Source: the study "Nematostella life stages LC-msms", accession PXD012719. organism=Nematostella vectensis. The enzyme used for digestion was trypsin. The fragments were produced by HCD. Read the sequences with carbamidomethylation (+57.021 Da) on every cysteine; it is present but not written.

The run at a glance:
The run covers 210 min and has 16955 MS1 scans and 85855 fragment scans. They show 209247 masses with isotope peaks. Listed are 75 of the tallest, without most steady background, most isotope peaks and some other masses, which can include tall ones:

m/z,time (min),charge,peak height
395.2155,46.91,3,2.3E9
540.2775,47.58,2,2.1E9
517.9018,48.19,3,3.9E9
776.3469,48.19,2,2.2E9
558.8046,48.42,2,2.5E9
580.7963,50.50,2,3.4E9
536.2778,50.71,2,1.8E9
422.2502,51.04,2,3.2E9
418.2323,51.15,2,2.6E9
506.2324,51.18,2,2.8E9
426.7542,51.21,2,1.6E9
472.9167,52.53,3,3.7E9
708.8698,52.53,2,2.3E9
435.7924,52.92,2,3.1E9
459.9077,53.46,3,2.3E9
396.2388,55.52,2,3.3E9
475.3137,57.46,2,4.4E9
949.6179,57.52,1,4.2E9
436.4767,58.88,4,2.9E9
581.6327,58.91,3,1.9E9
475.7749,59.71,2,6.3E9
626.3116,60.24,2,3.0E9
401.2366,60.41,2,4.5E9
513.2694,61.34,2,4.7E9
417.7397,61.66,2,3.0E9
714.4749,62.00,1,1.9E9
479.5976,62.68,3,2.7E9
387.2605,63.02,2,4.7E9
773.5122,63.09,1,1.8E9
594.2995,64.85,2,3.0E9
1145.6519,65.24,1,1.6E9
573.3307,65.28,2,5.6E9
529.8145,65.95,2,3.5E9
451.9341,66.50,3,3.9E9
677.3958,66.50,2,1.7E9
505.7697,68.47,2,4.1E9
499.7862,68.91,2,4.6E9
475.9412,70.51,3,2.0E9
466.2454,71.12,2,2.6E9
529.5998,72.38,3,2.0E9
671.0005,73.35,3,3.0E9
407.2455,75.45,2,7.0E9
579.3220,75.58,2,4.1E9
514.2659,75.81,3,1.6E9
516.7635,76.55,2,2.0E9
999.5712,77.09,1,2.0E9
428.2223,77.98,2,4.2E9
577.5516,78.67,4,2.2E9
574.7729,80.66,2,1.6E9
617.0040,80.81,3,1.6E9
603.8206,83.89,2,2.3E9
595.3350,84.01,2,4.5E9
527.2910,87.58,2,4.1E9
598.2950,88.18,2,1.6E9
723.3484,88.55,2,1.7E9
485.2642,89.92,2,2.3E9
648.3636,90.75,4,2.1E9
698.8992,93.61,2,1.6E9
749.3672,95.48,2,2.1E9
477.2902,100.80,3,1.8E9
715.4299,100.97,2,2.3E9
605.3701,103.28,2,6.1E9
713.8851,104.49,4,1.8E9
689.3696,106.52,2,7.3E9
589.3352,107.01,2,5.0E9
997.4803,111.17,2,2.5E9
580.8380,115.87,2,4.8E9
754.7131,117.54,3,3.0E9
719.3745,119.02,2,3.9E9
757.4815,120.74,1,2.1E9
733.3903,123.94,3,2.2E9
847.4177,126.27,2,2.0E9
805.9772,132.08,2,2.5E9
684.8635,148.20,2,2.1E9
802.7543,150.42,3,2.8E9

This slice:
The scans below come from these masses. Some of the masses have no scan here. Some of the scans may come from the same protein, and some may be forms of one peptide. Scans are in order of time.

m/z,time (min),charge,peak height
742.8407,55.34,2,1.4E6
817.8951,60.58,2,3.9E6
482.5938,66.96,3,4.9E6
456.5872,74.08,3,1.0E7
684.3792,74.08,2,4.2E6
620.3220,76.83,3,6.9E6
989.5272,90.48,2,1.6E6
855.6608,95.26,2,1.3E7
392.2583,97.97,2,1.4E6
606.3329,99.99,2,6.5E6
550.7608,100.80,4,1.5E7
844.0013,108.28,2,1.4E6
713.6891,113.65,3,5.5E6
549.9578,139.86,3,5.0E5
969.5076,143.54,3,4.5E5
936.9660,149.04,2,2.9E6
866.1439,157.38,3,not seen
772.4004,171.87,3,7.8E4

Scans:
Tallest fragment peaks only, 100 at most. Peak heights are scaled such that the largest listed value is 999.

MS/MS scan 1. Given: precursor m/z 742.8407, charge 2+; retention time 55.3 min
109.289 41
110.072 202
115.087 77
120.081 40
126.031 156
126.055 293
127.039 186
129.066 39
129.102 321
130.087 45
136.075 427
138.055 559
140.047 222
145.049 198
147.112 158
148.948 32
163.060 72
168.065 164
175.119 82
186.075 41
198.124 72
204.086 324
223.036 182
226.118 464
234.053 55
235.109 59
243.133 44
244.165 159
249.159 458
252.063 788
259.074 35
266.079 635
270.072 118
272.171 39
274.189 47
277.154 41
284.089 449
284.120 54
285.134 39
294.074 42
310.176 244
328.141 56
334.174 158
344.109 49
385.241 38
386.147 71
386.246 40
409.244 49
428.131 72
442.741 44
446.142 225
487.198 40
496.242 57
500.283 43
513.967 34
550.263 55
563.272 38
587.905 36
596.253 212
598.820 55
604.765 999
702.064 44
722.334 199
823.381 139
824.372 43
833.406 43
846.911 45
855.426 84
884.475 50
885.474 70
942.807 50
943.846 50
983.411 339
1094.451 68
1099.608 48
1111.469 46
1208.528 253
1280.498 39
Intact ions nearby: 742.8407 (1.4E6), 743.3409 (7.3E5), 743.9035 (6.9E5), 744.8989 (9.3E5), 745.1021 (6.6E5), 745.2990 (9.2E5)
Likeliest peptide: YIPQCTPEGEYK
Confidence: 0.99
Could also be: none in contention
Source protein: Thyroglobulin type-1 domain-containing protein (NEMVEDRAFT_v1g111823, A7SB04)
Peaks accounted for: 129.10 = y1-H2O, 130.09 = y1-NH3, 136.08 = imm Y, 147.11 = y1, 249.16 = a2, 277.15 = b2, 310.18 = y2, 386.15 = internal PQC, 487.20 = internal PQCT, 496.24 = y4, 596.25 = y10-NH3++, 604.77 = y10++, 722.33 = y6, 823.38 = y7, 983.41 = y8, 1094.45 = y9-NH3, 1111.47 = y9, 1208.53 = y10

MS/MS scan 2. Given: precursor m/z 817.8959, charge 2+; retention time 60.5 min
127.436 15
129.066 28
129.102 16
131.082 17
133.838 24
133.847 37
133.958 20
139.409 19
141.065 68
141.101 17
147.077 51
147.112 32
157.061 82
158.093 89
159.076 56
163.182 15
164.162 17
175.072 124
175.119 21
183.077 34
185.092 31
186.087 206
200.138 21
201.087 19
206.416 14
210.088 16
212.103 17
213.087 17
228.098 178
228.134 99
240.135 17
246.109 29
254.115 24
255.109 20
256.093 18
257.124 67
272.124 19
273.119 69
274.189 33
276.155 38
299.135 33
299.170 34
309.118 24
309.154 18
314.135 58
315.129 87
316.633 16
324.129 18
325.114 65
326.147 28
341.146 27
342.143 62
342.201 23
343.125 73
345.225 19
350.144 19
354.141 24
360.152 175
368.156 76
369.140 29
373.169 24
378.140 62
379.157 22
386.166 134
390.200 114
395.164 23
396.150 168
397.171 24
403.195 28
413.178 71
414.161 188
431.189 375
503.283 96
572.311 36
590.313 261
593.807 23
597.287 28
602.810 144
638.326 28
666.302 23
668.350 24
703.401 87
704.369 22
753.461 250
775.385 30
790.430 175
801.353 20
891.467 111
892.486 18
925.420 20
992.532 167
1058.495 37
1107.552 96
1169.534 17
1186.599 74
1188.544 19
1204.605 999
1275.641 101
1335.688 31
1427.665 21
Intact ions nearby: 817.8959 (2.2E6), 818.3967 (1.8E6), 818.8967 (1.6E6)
Likeliest peptide: SSANAPDTTSLSLNEK
Confidence: 0.99
Could also be: none in contention
Source protein: Dynamin N-terminal domain-containing protein (NEMVEDRAFT_v1g171246, A7SJH7)
Peaks accounted for: 129.10 = y1-H2O, 131.08 = internal SA-CO, 141.07 = internal SA-H2O, 147.08 = a2, 147.11 = y1, 157.06 = b2-H2O, 158.09 = internal AN-CO, 159.08 = internal SA, 175.07 = b2, 185.09 = internal PD-CO, 186.09 = internal AN, 200.14 = internal LN-CO, 213.09 = internal PD, 228.10 = b3-H2O, 228.13 = internal LN, 246.11 = b3, 255.11 = internal SAN-H2O, 257.12 = internal ANA, 273.12 = internal SAN, 276.16 = y2, 314.14 = internal PDT, 342.14 = b4-H2O, 343.13 = b4-NH3, 360.15 = b4, 373.17 = y3-NH3, 390.20 = y3, 403.20 = a5, 413.18 = b5-H2O, 414.16 = b5-NH3, 431.19 = b5, 503.28 = y4, 572.31 = y5-H2O, 590.31 = y5, 593.81 = y11-H2O++, 602.81 = y11++, 638.33 = y12++, 703.40 = y6, 790.43 = y7, 992.53 = y9, 1107.55 = y10, 1186.60 = y11-H2O, 1204.61 = y11, 1275.64 = y12

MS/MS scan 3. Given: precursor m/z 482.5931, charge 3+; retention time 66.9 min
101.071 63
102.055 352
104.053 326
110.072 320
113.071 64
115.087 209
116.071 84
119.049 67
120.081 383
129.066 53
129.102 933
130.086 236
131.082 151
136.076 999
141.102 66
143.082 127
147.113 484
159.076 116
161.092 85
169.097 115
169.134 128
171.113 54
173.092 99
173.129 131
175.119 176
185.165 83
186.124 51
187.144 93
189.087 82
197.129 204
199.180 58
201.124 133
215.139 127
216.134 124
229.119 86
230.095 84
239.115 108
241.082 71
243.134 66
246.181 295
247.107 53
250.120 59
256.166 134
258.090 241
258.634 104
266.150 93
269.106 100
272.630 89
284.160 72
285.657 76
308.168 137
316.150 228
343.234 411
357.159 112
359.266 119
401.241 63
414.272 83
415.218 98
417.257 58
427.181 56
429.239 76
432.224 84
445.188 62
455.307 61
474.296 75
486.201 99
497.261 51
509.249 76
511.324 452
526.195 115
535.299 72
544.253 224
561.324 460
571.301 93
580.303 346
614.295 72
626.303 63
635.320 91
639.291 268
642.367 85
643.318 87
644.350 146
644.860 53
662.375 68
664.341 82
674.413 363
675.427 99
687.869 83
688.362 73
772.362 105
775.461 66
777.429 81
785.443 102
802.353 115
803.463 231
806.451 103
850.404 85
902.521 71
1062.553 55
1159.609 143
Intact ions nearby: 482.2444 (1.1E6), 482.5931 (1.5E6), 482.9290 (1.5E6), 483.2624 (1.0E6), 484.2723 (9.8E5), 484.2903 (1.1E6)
Likeliest peptide: ASKPCVEISDIVK
Confidence: 0.99
Could also be: none in contention
Source protein: PDZ domain-containing protein (NEMVEDRAFT_v1g110546, A7SA76)
Peaks accounted for: 102.06 = imm E, 129.10 = y1-H2O, 130.09 = y1-NH3, 131.08 = a2, 147.11 = y1, 159.08 = b2, 246.18 = y2, 272.63 = b5++, 316.15 = internal ISD, 357.16 = internal PCV, 359.27 = y3, 415.22 = internal SDIV, 474.30 = y4, 486.20 = internal PCVE, 544.25 = b5, 561.32 = y5, 571.30 = y10-H2O++, 580.30 = y10++, 626.30 = b6-NH3, 643.32 = b6, 644.35 = y11++, 674.41 = y6, 687.87 = y12++, 772.36 = b7, 785.44 = y7-H2O, 803.46 = y7, 902.52 = y8, 1062.55 = y9, 1159.61 = y10
Probable co-eluting peptide: MHGAEIYMPAPVK (3+, m/z 481.91): 269.11 = b2, 343.23 = y3, 414.27 = y4, 511.32 = y5, 639.29 = b6, 642.37 = y6, 802.35 = b7

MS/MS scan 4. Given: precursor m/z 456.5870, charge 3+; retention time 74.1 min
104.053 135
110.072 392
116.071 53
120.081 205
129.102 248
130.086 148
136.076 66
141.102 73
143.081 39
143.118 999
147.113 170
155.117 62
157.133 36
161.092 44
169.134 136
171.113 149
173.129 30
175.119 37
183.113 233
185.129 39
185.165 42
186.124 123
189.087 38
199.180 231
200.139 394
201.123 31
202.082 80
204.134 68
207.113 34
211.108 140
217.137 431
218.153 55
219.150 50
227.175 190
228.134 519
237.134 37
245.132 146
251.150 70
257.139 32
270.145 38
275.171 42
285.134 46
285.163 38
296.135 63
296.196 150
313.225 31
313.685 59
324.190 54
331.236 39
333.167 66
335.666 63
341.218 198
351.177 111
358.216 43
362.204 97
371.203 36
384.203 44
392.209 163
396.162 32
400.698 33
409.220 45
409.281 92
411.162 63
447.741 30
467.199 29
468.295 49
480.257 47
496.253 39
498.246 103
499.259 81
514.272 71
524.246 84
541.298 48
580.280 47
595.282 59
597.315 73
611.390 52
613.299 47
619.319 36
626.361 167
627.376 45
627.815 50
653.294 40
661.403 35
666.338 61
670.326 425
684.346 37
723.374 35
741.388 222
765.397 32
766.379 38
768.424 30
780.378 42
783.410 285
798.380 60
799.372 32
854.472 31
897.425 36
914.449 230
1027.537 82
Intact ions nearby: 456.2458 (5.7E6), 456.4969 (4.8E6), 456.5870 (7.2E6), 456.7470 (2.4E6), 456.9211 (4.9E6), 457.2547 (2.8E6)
Likeliest peptide: INLLMIGNHSAGK
Confidence: 0.99
Could also be: none in contention
Source protein: Dynamin N-terminal domain-containing protein (NEMVEDRAFT_v1g171246, A7SJH7)
Peaks accounted for: 104.05 = imm M, 110.07 = imm H, 129.10 = y1-H2O, 130.09 = y1-NH3, 147.11 = y1, 186.12 = y2-H2O, 200.14 = a2, 204.13 = y2, 211.11 = b2-NH3, 228.13 = b2, 275.17 = y3, 296.14 = internal HSA, 313.23 = a3, 324.19 = b3-NH3, 335.67 = y7++, 341.22 = b3, 358.22 = internal LLM, 362.20 = y4, 392.21 = y8++, 396.16 = internal GNHS, 499.26 = y5, 514.27 = y10++, 613.30 = y6, 619.32 = y12-NH3++, 653.29 = y7-NH3, 670.33 = y7, 765.40 = y8-H2O, 766.38 = y8-NH3, 783.41 = y8, 897.43 = y9-NH3, 914.45 = y9, 1027.54 = y10
Probable co-eluting peptide: GLNVHFVSNIDGTHLAK (4+, m/z 456.25): 171.11 = b2, 331.24 = y3, 468.30 = y4, 626.36 = y6, 741.39 = y7, 854.47 = y8

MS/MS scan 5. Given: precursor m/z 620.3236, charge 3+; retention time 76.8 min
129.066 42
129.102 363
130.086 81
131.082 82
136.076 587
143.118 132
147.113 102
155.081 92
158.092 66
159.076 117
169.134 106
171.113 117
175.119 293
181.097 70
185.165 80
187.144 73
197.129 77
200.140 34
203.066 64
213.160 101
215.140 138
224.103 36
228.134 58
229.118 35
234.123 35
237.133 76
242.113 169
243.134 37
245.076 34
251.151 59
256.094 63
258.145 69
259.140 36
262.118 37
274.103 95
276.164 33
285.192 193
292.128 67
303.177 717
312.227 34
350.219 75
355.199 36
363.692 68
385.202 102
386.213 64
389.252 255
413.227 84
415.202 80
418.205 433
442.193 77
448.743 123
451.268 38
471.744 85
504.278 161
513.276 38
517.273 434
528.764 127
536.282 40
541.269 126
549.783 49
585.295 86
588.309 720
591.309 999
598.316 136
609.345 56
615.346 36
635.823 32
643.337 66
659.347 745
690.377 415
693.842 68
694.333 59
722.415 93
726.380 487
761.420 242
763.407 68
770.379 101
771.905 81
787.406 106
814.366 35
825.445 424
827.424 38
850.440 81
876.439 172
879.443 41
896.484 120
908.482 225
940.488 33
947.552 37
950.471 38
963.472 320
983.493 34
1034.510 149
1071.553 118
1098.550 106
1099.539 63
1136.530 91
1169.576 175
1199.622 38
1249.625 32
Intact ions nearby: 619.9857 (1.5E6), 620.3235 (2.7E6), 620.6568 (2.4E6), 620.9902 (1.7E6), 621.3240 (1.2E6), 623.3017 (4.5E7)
Likeliest peptide: KGVPSEQVASDAVSDLTR
Confidence: 0.99
Could also be: none in contention
Source protein: RNA 3'-terminal phosphate cyclase (NEMVEDRAFT_v1g106626, A7S6R8)
Peaks accounted for: 158.09 = y1-NH3, 175.12 = y1, 256.09 = internal ASD-H2O, 258.15 = internal VAS, 259.14 = y2-NH3, 274.10 = internal ASD, 276.16 = y2, 285.19 = b3, 363.69 = b7++, 389.25 = y3, 413.23 = b8++, 442.19 = internal PSEQ, 448.74 = b9++, 451.27 = b5-H2O, 504.28 = y4, 541.27 = b11-NH3++, 549.78 = b11++, 585.30 = b12++, 591.31 = y5, 598.32 = b6, 690.38 = y6, 726.38 = b7, 761.42 = y7, 825.45 = b8, 876.44 = y8, 896.48 = b9, 963.47 = y9, 1034.51 = y10, 1098.55 = b11, 1169.58 = b12

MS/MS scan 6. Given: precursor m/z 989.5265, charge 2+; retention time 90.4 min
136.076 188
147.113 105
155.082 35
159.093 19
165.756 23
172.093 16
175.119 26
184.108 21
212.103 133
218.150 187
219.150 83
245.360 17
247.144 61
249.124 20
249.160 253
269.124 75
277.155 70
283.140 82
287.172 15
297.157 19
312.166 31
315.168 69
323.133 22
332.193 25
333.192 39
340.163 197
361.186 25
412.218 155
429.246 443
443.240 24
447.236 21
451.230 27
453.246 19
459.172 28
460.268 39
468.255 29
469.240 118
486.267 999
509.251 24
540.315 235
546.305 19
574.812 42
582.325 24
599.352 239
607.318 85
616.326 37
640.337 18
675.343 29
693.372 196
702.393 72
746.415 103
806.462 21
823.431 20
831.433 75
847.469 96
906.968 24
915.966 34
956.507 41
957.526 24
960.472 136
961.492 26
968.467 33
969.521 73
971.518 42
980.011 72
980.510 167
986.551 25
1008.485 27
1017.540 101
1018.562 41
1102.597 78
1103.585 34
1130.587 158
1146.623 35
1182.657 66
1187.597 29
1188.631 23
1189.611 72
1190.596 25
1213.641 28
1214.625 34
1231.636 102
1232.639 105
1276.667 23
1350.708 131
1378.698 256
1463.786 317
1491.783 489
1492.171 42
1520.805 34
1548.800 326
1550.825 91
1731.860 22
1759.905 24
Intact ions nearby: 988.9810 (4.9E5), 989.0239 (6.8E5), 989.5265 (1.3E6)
Likeliest peptide: unassigned

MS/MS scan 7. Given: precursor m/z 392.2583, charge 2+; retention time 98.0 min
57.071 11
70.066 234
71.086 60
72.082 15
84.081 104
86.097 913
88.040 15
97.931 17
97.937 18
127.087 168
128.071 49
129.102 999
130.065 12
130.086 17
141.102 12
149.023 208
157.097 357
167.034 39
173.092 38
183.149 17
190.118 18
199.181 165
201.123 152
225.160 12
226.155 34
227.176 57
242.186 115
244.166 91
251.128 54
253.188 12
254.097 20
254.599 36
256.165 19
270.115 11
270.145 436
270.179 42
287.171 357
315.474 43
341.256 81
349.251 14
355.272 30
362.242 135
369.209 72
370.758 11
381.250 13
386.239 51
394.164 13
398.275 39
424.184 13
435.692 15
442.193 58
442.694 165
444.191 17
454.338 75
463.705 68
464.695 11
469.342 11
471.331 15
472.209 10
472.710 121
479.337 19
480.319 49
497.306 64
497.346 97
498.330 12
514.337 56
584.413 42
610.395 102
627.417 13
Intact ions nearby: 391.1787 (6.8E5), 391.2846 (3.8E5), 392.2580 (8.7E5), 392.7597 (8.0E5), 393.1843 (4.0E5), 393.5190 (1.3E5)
Likeliest peptide: KIIGQPK
Confidence: 0.70
Could also be: other (0.30)
Source protein: G-protein coupled receptors family 1 profile domain-containing protein (NEMVEDRAFT_v1g246083, A7SLS6), if the peptide is right
Peaks accounted for: 70.07 = imm P, 84.08 = imm K-NH3, 86.10 = imm L/I, 129.10 = y1-H2O, 130.09 = y1-NH3, 225.16 = b2-NH3, 226.16 = y2-H2O, 242.19 = b2, 244.17 = y2, 355.27 = b3

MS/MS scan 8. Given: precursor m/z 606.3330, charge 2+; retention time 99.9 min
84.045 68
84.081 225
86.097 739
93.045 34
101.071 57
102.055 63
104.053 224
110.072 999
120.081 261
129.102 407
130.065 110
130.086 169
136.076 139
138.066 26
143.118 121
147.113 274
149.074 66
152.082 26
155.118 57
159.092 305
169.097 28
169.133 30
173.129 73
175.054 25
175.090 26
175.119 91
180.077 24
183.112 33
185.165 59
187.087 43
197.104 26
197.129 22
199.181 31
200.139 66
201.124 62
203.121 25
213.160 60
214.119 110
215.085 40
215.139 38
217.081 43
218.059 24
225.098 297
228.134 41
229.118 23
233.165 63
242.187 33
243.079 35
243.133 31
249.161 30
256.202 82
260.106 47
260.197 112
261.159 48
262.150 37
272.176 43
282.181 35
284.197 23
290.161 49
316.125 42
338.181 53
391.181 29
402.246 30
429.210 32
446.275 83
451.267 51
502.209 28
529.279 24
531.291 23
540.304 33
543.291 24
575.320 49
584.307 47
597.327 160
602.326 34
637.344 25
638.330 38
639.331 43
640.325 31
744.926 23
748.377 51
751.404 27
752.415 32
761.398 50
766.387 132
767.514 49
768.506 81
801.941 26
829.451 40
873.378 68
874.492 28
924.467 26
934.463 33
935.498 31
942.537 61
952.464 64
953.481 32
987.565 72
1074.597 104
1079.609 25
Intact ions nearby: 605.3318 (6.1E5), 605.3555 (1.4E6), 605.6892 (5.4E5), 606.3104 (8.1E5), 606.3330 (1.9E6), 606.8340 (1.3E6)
Likeliest peptide: HSLLWEWIK
Confidence: 0.99
Could also be: none in contention
Source protein: Acid phosphatase (NEMVEDRAFT_v1g103923, A7S424)
Peaks accounted for: 84.05 = imm E-H2O, 84.08 = imm K-NH3, 86.10 = imm L/I, 102.06 = imm E, 110.07 = imm H, 129.10 = y1-H2O, 130.09 = y1-NH3, 147.11 = y1, 159.09 = imm W, 173.13 = internal SL-CO, 183.11 = internal SL-H2O, 197.10 = a2, 201.12 = internal SL, 225.10 = b2, 242.19 = y2-H2O, 260.20 = y2, 338.18 = b3, 429.21 = internal LWE, 446.28 = y3, 451.27 = b4, 502.21 = internal WEW, 575.32 = y4, 597.33 = prec-H2O++, 637.34 = b5, 748.38 = b6-H2O, 761.40 = y5, 766.39 = b6, 924.47 = a7, 934.46 = b7-H2O, 952.46 = b7, 987.57 = y7, 1074.60 = y8

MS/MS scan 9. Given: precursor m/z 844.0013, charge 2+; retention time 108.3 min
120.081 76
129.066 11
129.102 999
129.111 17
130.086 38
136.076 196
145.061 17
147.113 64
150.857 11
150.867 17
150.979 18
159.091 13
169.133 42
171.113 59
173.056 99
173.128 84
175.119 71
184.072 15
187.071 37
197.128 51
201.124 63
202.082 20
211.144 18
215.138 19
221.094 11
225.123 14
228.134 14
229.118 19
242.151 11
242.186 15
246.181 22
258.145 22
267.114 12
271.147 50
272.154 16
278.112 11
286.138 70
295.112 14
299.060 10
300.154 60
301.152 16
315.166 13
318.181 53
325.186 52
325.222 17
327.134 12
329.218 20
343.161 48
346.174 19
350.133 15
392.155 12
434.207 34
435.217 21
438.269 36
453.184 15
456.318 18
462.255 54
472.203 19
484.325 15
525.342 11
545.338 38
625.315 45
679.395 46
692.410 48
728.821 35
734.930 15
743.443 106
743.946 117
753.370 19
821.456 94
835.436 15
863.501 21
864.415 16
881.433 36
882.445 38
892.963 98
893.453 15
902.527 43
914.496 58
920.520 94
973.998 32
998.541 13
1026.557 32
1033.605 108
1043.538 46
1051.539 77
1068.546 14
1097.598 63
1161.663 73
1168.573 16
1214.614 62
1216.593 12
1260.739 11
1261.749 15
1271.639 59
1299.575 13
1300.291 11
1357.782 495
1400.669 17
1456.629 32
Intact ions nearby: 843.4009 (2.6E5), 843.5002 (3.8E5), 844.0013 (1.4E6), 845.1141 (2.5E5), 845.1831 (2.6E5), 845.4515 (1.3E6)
Likeliest peptide: SLKPVQLVEFGSLLR picked at isotope +1
Confidence: 0.99
Could also be: none in contention
Source protein: RNA 3'-terminal phosphate cyclase (NEMVEDRAFT_v1g106626, A7S6R8)
Peaks accounted for: 120.08 = imm F, 173.13 = a2, 175.12 = y1, 201.12 = b2, 258.15 = internal GSL, 325.19 = internal PVQ, 325.22 = internal KPV, 329.22 = b3, 438.27 = internal PVQL, 525.34 = b5, 545.34 = y5, 679.40 = y12++, 692.41 = y6, 734.93 = y13-NH3++, 743.44 = y13++, 743.95 = y13++ M+1, 821.46 = y7, 920.52 = y8, 1033.61 = y9, 1161.66 = y10, 1260.74 = y11, 1261.75 = y11 M+1, 1357.78 = y12

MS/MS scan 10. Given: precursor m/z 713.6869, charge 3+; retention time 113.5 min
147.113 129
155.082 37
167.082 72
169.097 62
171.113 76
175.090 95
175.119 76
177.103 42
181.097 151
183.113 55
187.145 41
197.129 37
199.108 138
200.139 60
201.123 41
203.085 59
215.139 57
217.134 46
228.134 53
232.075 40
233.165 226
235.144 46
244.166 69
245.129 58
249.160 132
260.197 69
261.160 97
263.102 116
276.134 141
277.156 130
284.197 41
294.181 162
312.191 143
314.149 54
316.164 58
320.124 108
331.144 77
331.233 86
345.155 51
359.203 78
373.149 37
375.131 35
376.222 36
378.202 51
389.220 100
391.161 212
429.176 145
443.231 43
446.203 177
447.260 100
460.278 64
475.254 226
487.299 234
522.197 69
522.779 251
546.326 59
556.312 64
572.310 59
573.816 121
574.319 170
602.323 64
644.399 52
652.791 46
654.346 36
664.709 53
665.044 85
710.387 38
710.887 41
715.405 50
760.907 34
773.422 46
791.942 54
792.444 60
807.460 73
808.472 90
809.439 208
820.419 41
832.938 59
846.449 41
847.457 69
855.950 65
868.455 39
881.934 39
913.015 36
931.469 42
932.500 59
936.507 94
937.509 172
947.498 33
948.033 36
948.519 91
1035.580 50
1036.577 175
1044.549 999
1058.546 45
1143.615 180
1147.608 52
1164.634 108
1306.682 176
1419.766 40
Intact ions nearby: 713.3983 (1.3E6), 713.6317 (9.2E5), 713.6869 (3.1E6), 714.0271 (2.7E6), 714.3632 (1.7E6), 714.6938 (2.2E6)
Likeliest peptide: AGFDMPTIYVPTMLDKPSR
Confidence: 0.90
Could also be: none in contention
Source protein: Dynamin N-terminal domain-containing protein (NEMVEDRAFT_v1g171246, A7SJH7)
Peaks accounted for: 175.12 = y1, 235.14 = y4-H2O++, 276.13 = b3, 294.18 = internal PTI-H2O, 312.19 = internal PTI, 320.12 = internal GFD, 359.20 = y3, 373.15 = b4-H2O, 376.22 = internal IYV, 378.20 = internal TIY, 391.16 = b4, 443.23 = internal MPTI, 475.25 = internal PTIY, 487.30 = y4, 522.20 = b5, 522.78 = y9++, 572.31 = y10++, 574.32 = internal PTIYV, 602.32 = y5, 710.39 = y12++, 710.89 = y12++ M+1, 715.41 = y6, 760.91 = y13++, 809.44 = y14++, 846.45 = y7, 881.93 = b16-H2O++, 947.50 = y8, 1044.55 = y9, 1143.62 = y10, 1306.68 = y11, 1419.77 = y12

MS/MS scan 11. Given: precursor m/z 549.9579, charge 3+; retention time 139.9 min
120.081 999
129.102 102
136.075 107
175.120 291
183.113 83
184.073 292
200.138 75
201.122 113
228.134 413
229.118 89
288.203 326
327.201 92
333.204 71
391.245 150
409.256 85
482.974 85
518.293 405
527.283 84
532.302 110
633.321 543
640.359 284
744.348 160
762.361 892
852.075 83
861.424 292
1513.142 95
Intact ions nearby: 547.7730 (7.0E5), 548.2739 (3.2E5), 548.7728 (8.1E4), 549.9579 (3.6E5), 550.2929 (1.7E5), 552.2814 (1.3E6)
Likeliest peptide: LNIVEAFVEDTELR
Confidence: 0.99
Could also be: none in contention
Source protein: DNA mismatch repair protein MSH2 (NEMVEDRAFT_v1g188431, A7SD83)
Peaks accounted for: 120.08 = imm F, 175.12 = y1, 200.14 = a2, 201.12 = internal VE-CO, 228.13 = b2, 229.12 = internal VE, 288.20 = y2, 327.20 = internal NIV, 518.29 = y4, 633.32 = y5, 744.35 = y6-H2O, 762.36 = y6, 861.42 = y7

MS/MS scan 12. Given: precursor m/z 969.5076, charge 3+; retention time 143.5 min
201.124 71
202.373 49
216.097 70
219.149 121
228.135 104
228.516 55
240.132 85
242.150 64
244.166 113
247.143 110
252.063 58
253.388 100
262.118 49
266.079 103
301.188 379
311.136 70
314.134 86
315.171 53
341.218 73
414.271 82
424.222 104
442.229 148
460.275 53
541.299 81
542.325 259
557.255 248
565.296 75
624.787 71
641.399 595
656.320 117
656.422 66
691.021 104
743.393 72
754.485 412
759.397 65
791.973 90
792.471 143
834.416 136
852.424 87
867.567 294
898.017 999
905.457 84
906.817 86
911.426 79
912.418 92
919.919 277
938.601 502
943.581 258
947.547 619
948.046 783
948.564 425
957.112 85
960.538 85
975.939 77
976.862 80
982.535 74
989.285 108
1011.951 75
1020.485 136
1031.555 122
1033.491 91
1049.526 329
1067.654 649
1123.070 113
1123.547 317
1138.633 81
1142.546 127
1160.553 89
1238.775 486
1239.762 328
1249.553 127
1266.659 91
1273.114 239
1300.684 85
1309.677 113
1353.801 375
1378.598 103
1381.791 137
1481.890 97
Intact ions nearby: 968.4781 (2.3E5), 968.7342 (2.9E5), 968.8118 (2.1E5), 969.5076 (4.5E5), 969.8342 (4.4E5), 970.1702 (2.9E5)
Likeliest peptide: KLGVCEFADNDQFSNLEALIVQLGPK picked at isotope +1
Confidence: 0.85
Could also be: other (0.15)
Source protein: DNA mismatch repair protein MSH2 (NEMVEDRAFT_v1g188431, A7SD83)
Peaks accounted for: 244.17 = y2, 301.19 = y3, 341.22 = internal IVQ, 414.27 = y4, 542.33 = y5, 641.40 = y6, 754.49 = y7, 834.42 = b7, 867.57 = y8, 905.46 = b8, 919.92 = b16++, 938.60 = y9, 975.94 = b17-NH3++, 1020.49 = b9, 1067.65 = y10, 1249.55 = b11, 1381.79 = y13

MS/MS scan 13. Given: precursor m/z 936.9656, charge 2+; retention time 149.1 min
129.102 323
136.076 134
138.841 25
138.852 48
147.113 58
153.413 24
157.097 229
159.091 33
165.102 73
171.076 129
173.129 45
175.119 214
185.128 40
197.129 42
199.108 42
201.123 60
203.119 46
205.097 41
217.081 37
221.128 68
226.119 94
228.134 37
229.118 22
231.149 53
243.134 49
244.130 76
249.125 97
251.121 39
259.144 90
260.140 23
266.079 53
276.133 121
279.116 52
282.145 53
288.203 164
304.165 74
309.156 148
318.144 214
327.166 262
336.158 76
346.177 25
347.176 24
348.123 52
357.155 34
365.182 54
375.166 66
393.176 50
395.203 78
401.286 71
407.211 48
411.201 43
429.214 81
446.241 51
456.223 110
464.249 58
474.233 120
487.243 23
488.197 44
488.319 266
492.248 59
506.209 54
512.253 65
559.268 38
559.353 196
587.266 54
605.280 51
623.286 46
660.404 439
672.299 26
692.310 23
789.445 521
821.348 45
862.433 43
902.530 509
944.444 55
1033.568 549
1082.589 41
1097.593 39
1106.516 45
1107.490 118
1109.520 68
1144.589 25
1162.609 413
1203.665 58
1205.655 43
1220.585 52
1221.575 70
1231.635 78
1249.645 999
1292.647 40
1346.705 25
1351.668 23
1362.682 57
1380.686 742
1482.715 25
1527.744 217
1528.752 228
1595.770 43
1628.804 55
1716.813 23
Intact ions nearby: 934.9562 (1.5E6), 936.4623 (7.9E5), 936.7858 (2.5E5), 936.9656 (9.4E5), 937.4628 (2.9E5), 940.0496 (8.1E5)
Likeliest peptide: GVSTFMSEMLETASILR picked at isotope +1
Confidence: 0.99
Could also be: none in contention
Source protein: DNA mismatch repair protein MSH2 (NEMVEDRAFT_v1g188431, A7SD83)
Peaks accounted for: 129.10 = a2, 157.10 = b2, 173.13 = internal SI-CO, 175.12 = y1, 201.12 = internal SI, 217.08 = internal SE, 221.13 = internal TF-CO, 226.12 = b3-H2O, 243.13 = internal LE, 244.13 = b3, 249.13 = internal TF, 251.12 = internal FM-CO, 279.12 = internal FM, 288.20 = y2, 318.14 = internal STF-H2O, 327.17 = b4-H2O, 336.16 = internal STF, 348.12 = internal MSE, 401.29 = y3, 464.25 = a5, 474.23 = b5-H2O, 488.32 = y4, 492.25 = b5, 559.35 = y5, 605.28 = b6-H2O, 623.29 = b6, 660.40 = y6, 692.31 = b7-H2O, 789.45 = y7, 821.35 = b8-H2O, 902.53 = y8, 1033.57 = y9, 1144.59 = y10-H2O, 1162.61 = y10, 1231.64 = y11-H2O, 1249.65 = y11, 1362.68 = y12-H2O, 1380.69 = y12, 1527.74 = y13, 1528.75 = y13 M+1, 1628.80 = y14

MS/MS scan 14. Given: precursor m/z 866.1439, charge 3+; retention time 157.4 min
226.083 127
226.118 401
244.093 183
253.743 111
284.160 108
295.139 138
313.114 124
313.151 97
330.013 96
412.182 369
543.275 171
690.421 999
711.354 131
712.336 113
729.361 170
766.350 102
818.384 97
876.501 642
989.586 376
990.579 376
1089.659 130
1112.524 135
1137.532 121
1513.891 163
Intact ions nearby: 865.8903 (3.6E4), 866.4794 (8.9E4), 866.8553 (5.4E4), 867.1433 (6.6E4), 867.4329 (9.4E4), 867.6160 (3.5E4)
Likeliest peptide: NESVLWPSVAPQSLVLWPGLYLK
Confidence: 0.90
Could also be: none in contention
Source protein: Myotubularin phosphatase domain-containing protein (NEMVEDRAFT_v1g173464, A7SR96)
Peaks accounted for: 226.08 = b2-H2O, 226.12 = internal PQ, 244.09 = b2, 284.16 = internal PSV, 295.14 = internal PQS-H2O, 313.11 = b3-H2O, 313.15 = internal PQS, 412.18 = b4-H2O, 543.28 = b5, 690.42 = y6, 711.35 = b6-H2O, 712.34 = b6-NH3, 729.36 = b6, 876.50 = y7, 989.59 = y8, 1513.89 = y13

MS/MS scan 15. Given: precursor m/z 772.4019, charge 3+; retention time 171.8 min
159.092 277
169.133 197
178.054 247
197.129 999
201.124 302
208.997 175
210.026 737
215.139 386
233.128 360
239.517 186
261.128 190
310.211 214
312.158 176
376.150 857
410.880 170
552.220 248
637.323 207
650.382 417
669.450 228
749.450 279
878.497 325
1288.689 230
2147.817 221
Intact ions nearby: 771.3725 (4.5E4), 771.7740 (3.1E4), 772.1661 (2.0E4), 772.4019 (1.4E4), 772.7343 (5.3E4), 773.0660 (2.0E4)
Likeliest peptide: none found

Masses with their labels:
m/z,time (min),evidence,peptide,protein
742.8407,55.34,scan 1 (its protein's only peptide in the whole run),YIPQCTPEGEYK,Thyroglobulin type-1 domain-containing protein (A7SB04) (rests on one peptide)
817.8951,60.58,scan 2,SSANAPDTTSLSLNEK,Dynamin N-terminal domain-containing protein (A7SJH7)
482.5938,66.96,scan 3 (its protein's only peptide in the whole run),ASKPCVEISDIVK,PDZ domain-containing protein (A7SA76) (rests on one peptide)
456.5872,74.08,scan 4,INLLMIGNHSAGK,Dynamin N-terminal domain-containing protein (A7SJH7)
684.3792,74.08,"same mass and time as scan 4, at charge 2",INLLMIGNHSAGK,Dynamin N-terminal domain-containing protein (A7SJH7)
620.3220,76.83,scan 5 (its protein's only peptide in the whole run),KGVPSEQVASDAVSDLTR,RNA 3'-terminal phosphate cyclase (A7S6R8) (rests on one peptide)
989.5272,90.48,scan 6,unassigned,-
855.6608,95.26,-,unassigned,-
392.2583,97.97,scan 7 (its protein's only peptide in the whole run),KIIGQPK (uncertain),"G-protein coupled receptors family 1 profile domain-containing protein (A7SLS6), if the peptide is right (rests on one peptide)"
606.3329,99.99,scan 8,HSLLWEWIK,Acid phosphatase (A7S424)
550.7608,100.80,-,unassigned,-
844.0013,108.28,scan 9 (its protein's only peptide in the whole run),SLKPVQLVEFGSLLR picked at isotope +1,RNA 3'-terminal phosphate cyclase (A7S6R8) (rests on one peptide)
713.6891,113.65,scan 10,AGFDMPTIYVPTMLDKPSR,Dynamin N-terminal domain-containing protein (A7SJH7)
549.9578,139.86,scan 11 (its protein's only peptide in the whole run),LNIVEAFVEDTELR,DNA mismatch repair protein MSH2 (A7SD83) (rests on one peptide)
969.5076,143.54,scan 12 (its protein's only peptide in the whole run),KLGVCEFADNDQFSNLEALIVQLGPK picked at isotope +1,DNA mismatch repair protein MSH2 (A7SD83) (rests on one peptide)
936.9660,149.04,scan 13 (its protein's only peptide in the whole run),GVSTFMSEMLETASILR picked at isotope +1,DNA mismatch repair protein MSH2 (A7SD83) (rests on one peptide)
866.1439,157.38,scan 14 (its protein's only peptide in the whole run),NESVLWPSVAPQSLVLWPGLYLK,Myotubularin phosphatase domain-containing protein (A7SR96) (rests on one peptide)
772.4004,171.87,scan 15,unassigned,-

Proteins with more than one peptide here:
- Scans 2, 4 and 10: 3 peptides of Dynamin N-terminal domain-containing protein (NEMVEDRAFT_v1g171246, A7SJH7). These scans cover residues 8-23, 57-69 and 244-262 of its 448 residues.
- Scans 5 and 9: 2 peptides of RNA 3'-terminal phosphate cyclase (NEMVEDRAFT_v1g106626, A7S6R8). These scans cover residues 162-176 and 251-268 of its 348 residues.
- Scans 11, 12 and 13: 3 peptides of DNA mismatch repair protein MSH2 (NEMVEDRAFT_v1g188431, A7SD83). These scans cover residues 32-57, 218-231 and 579-595 of its 792 residues.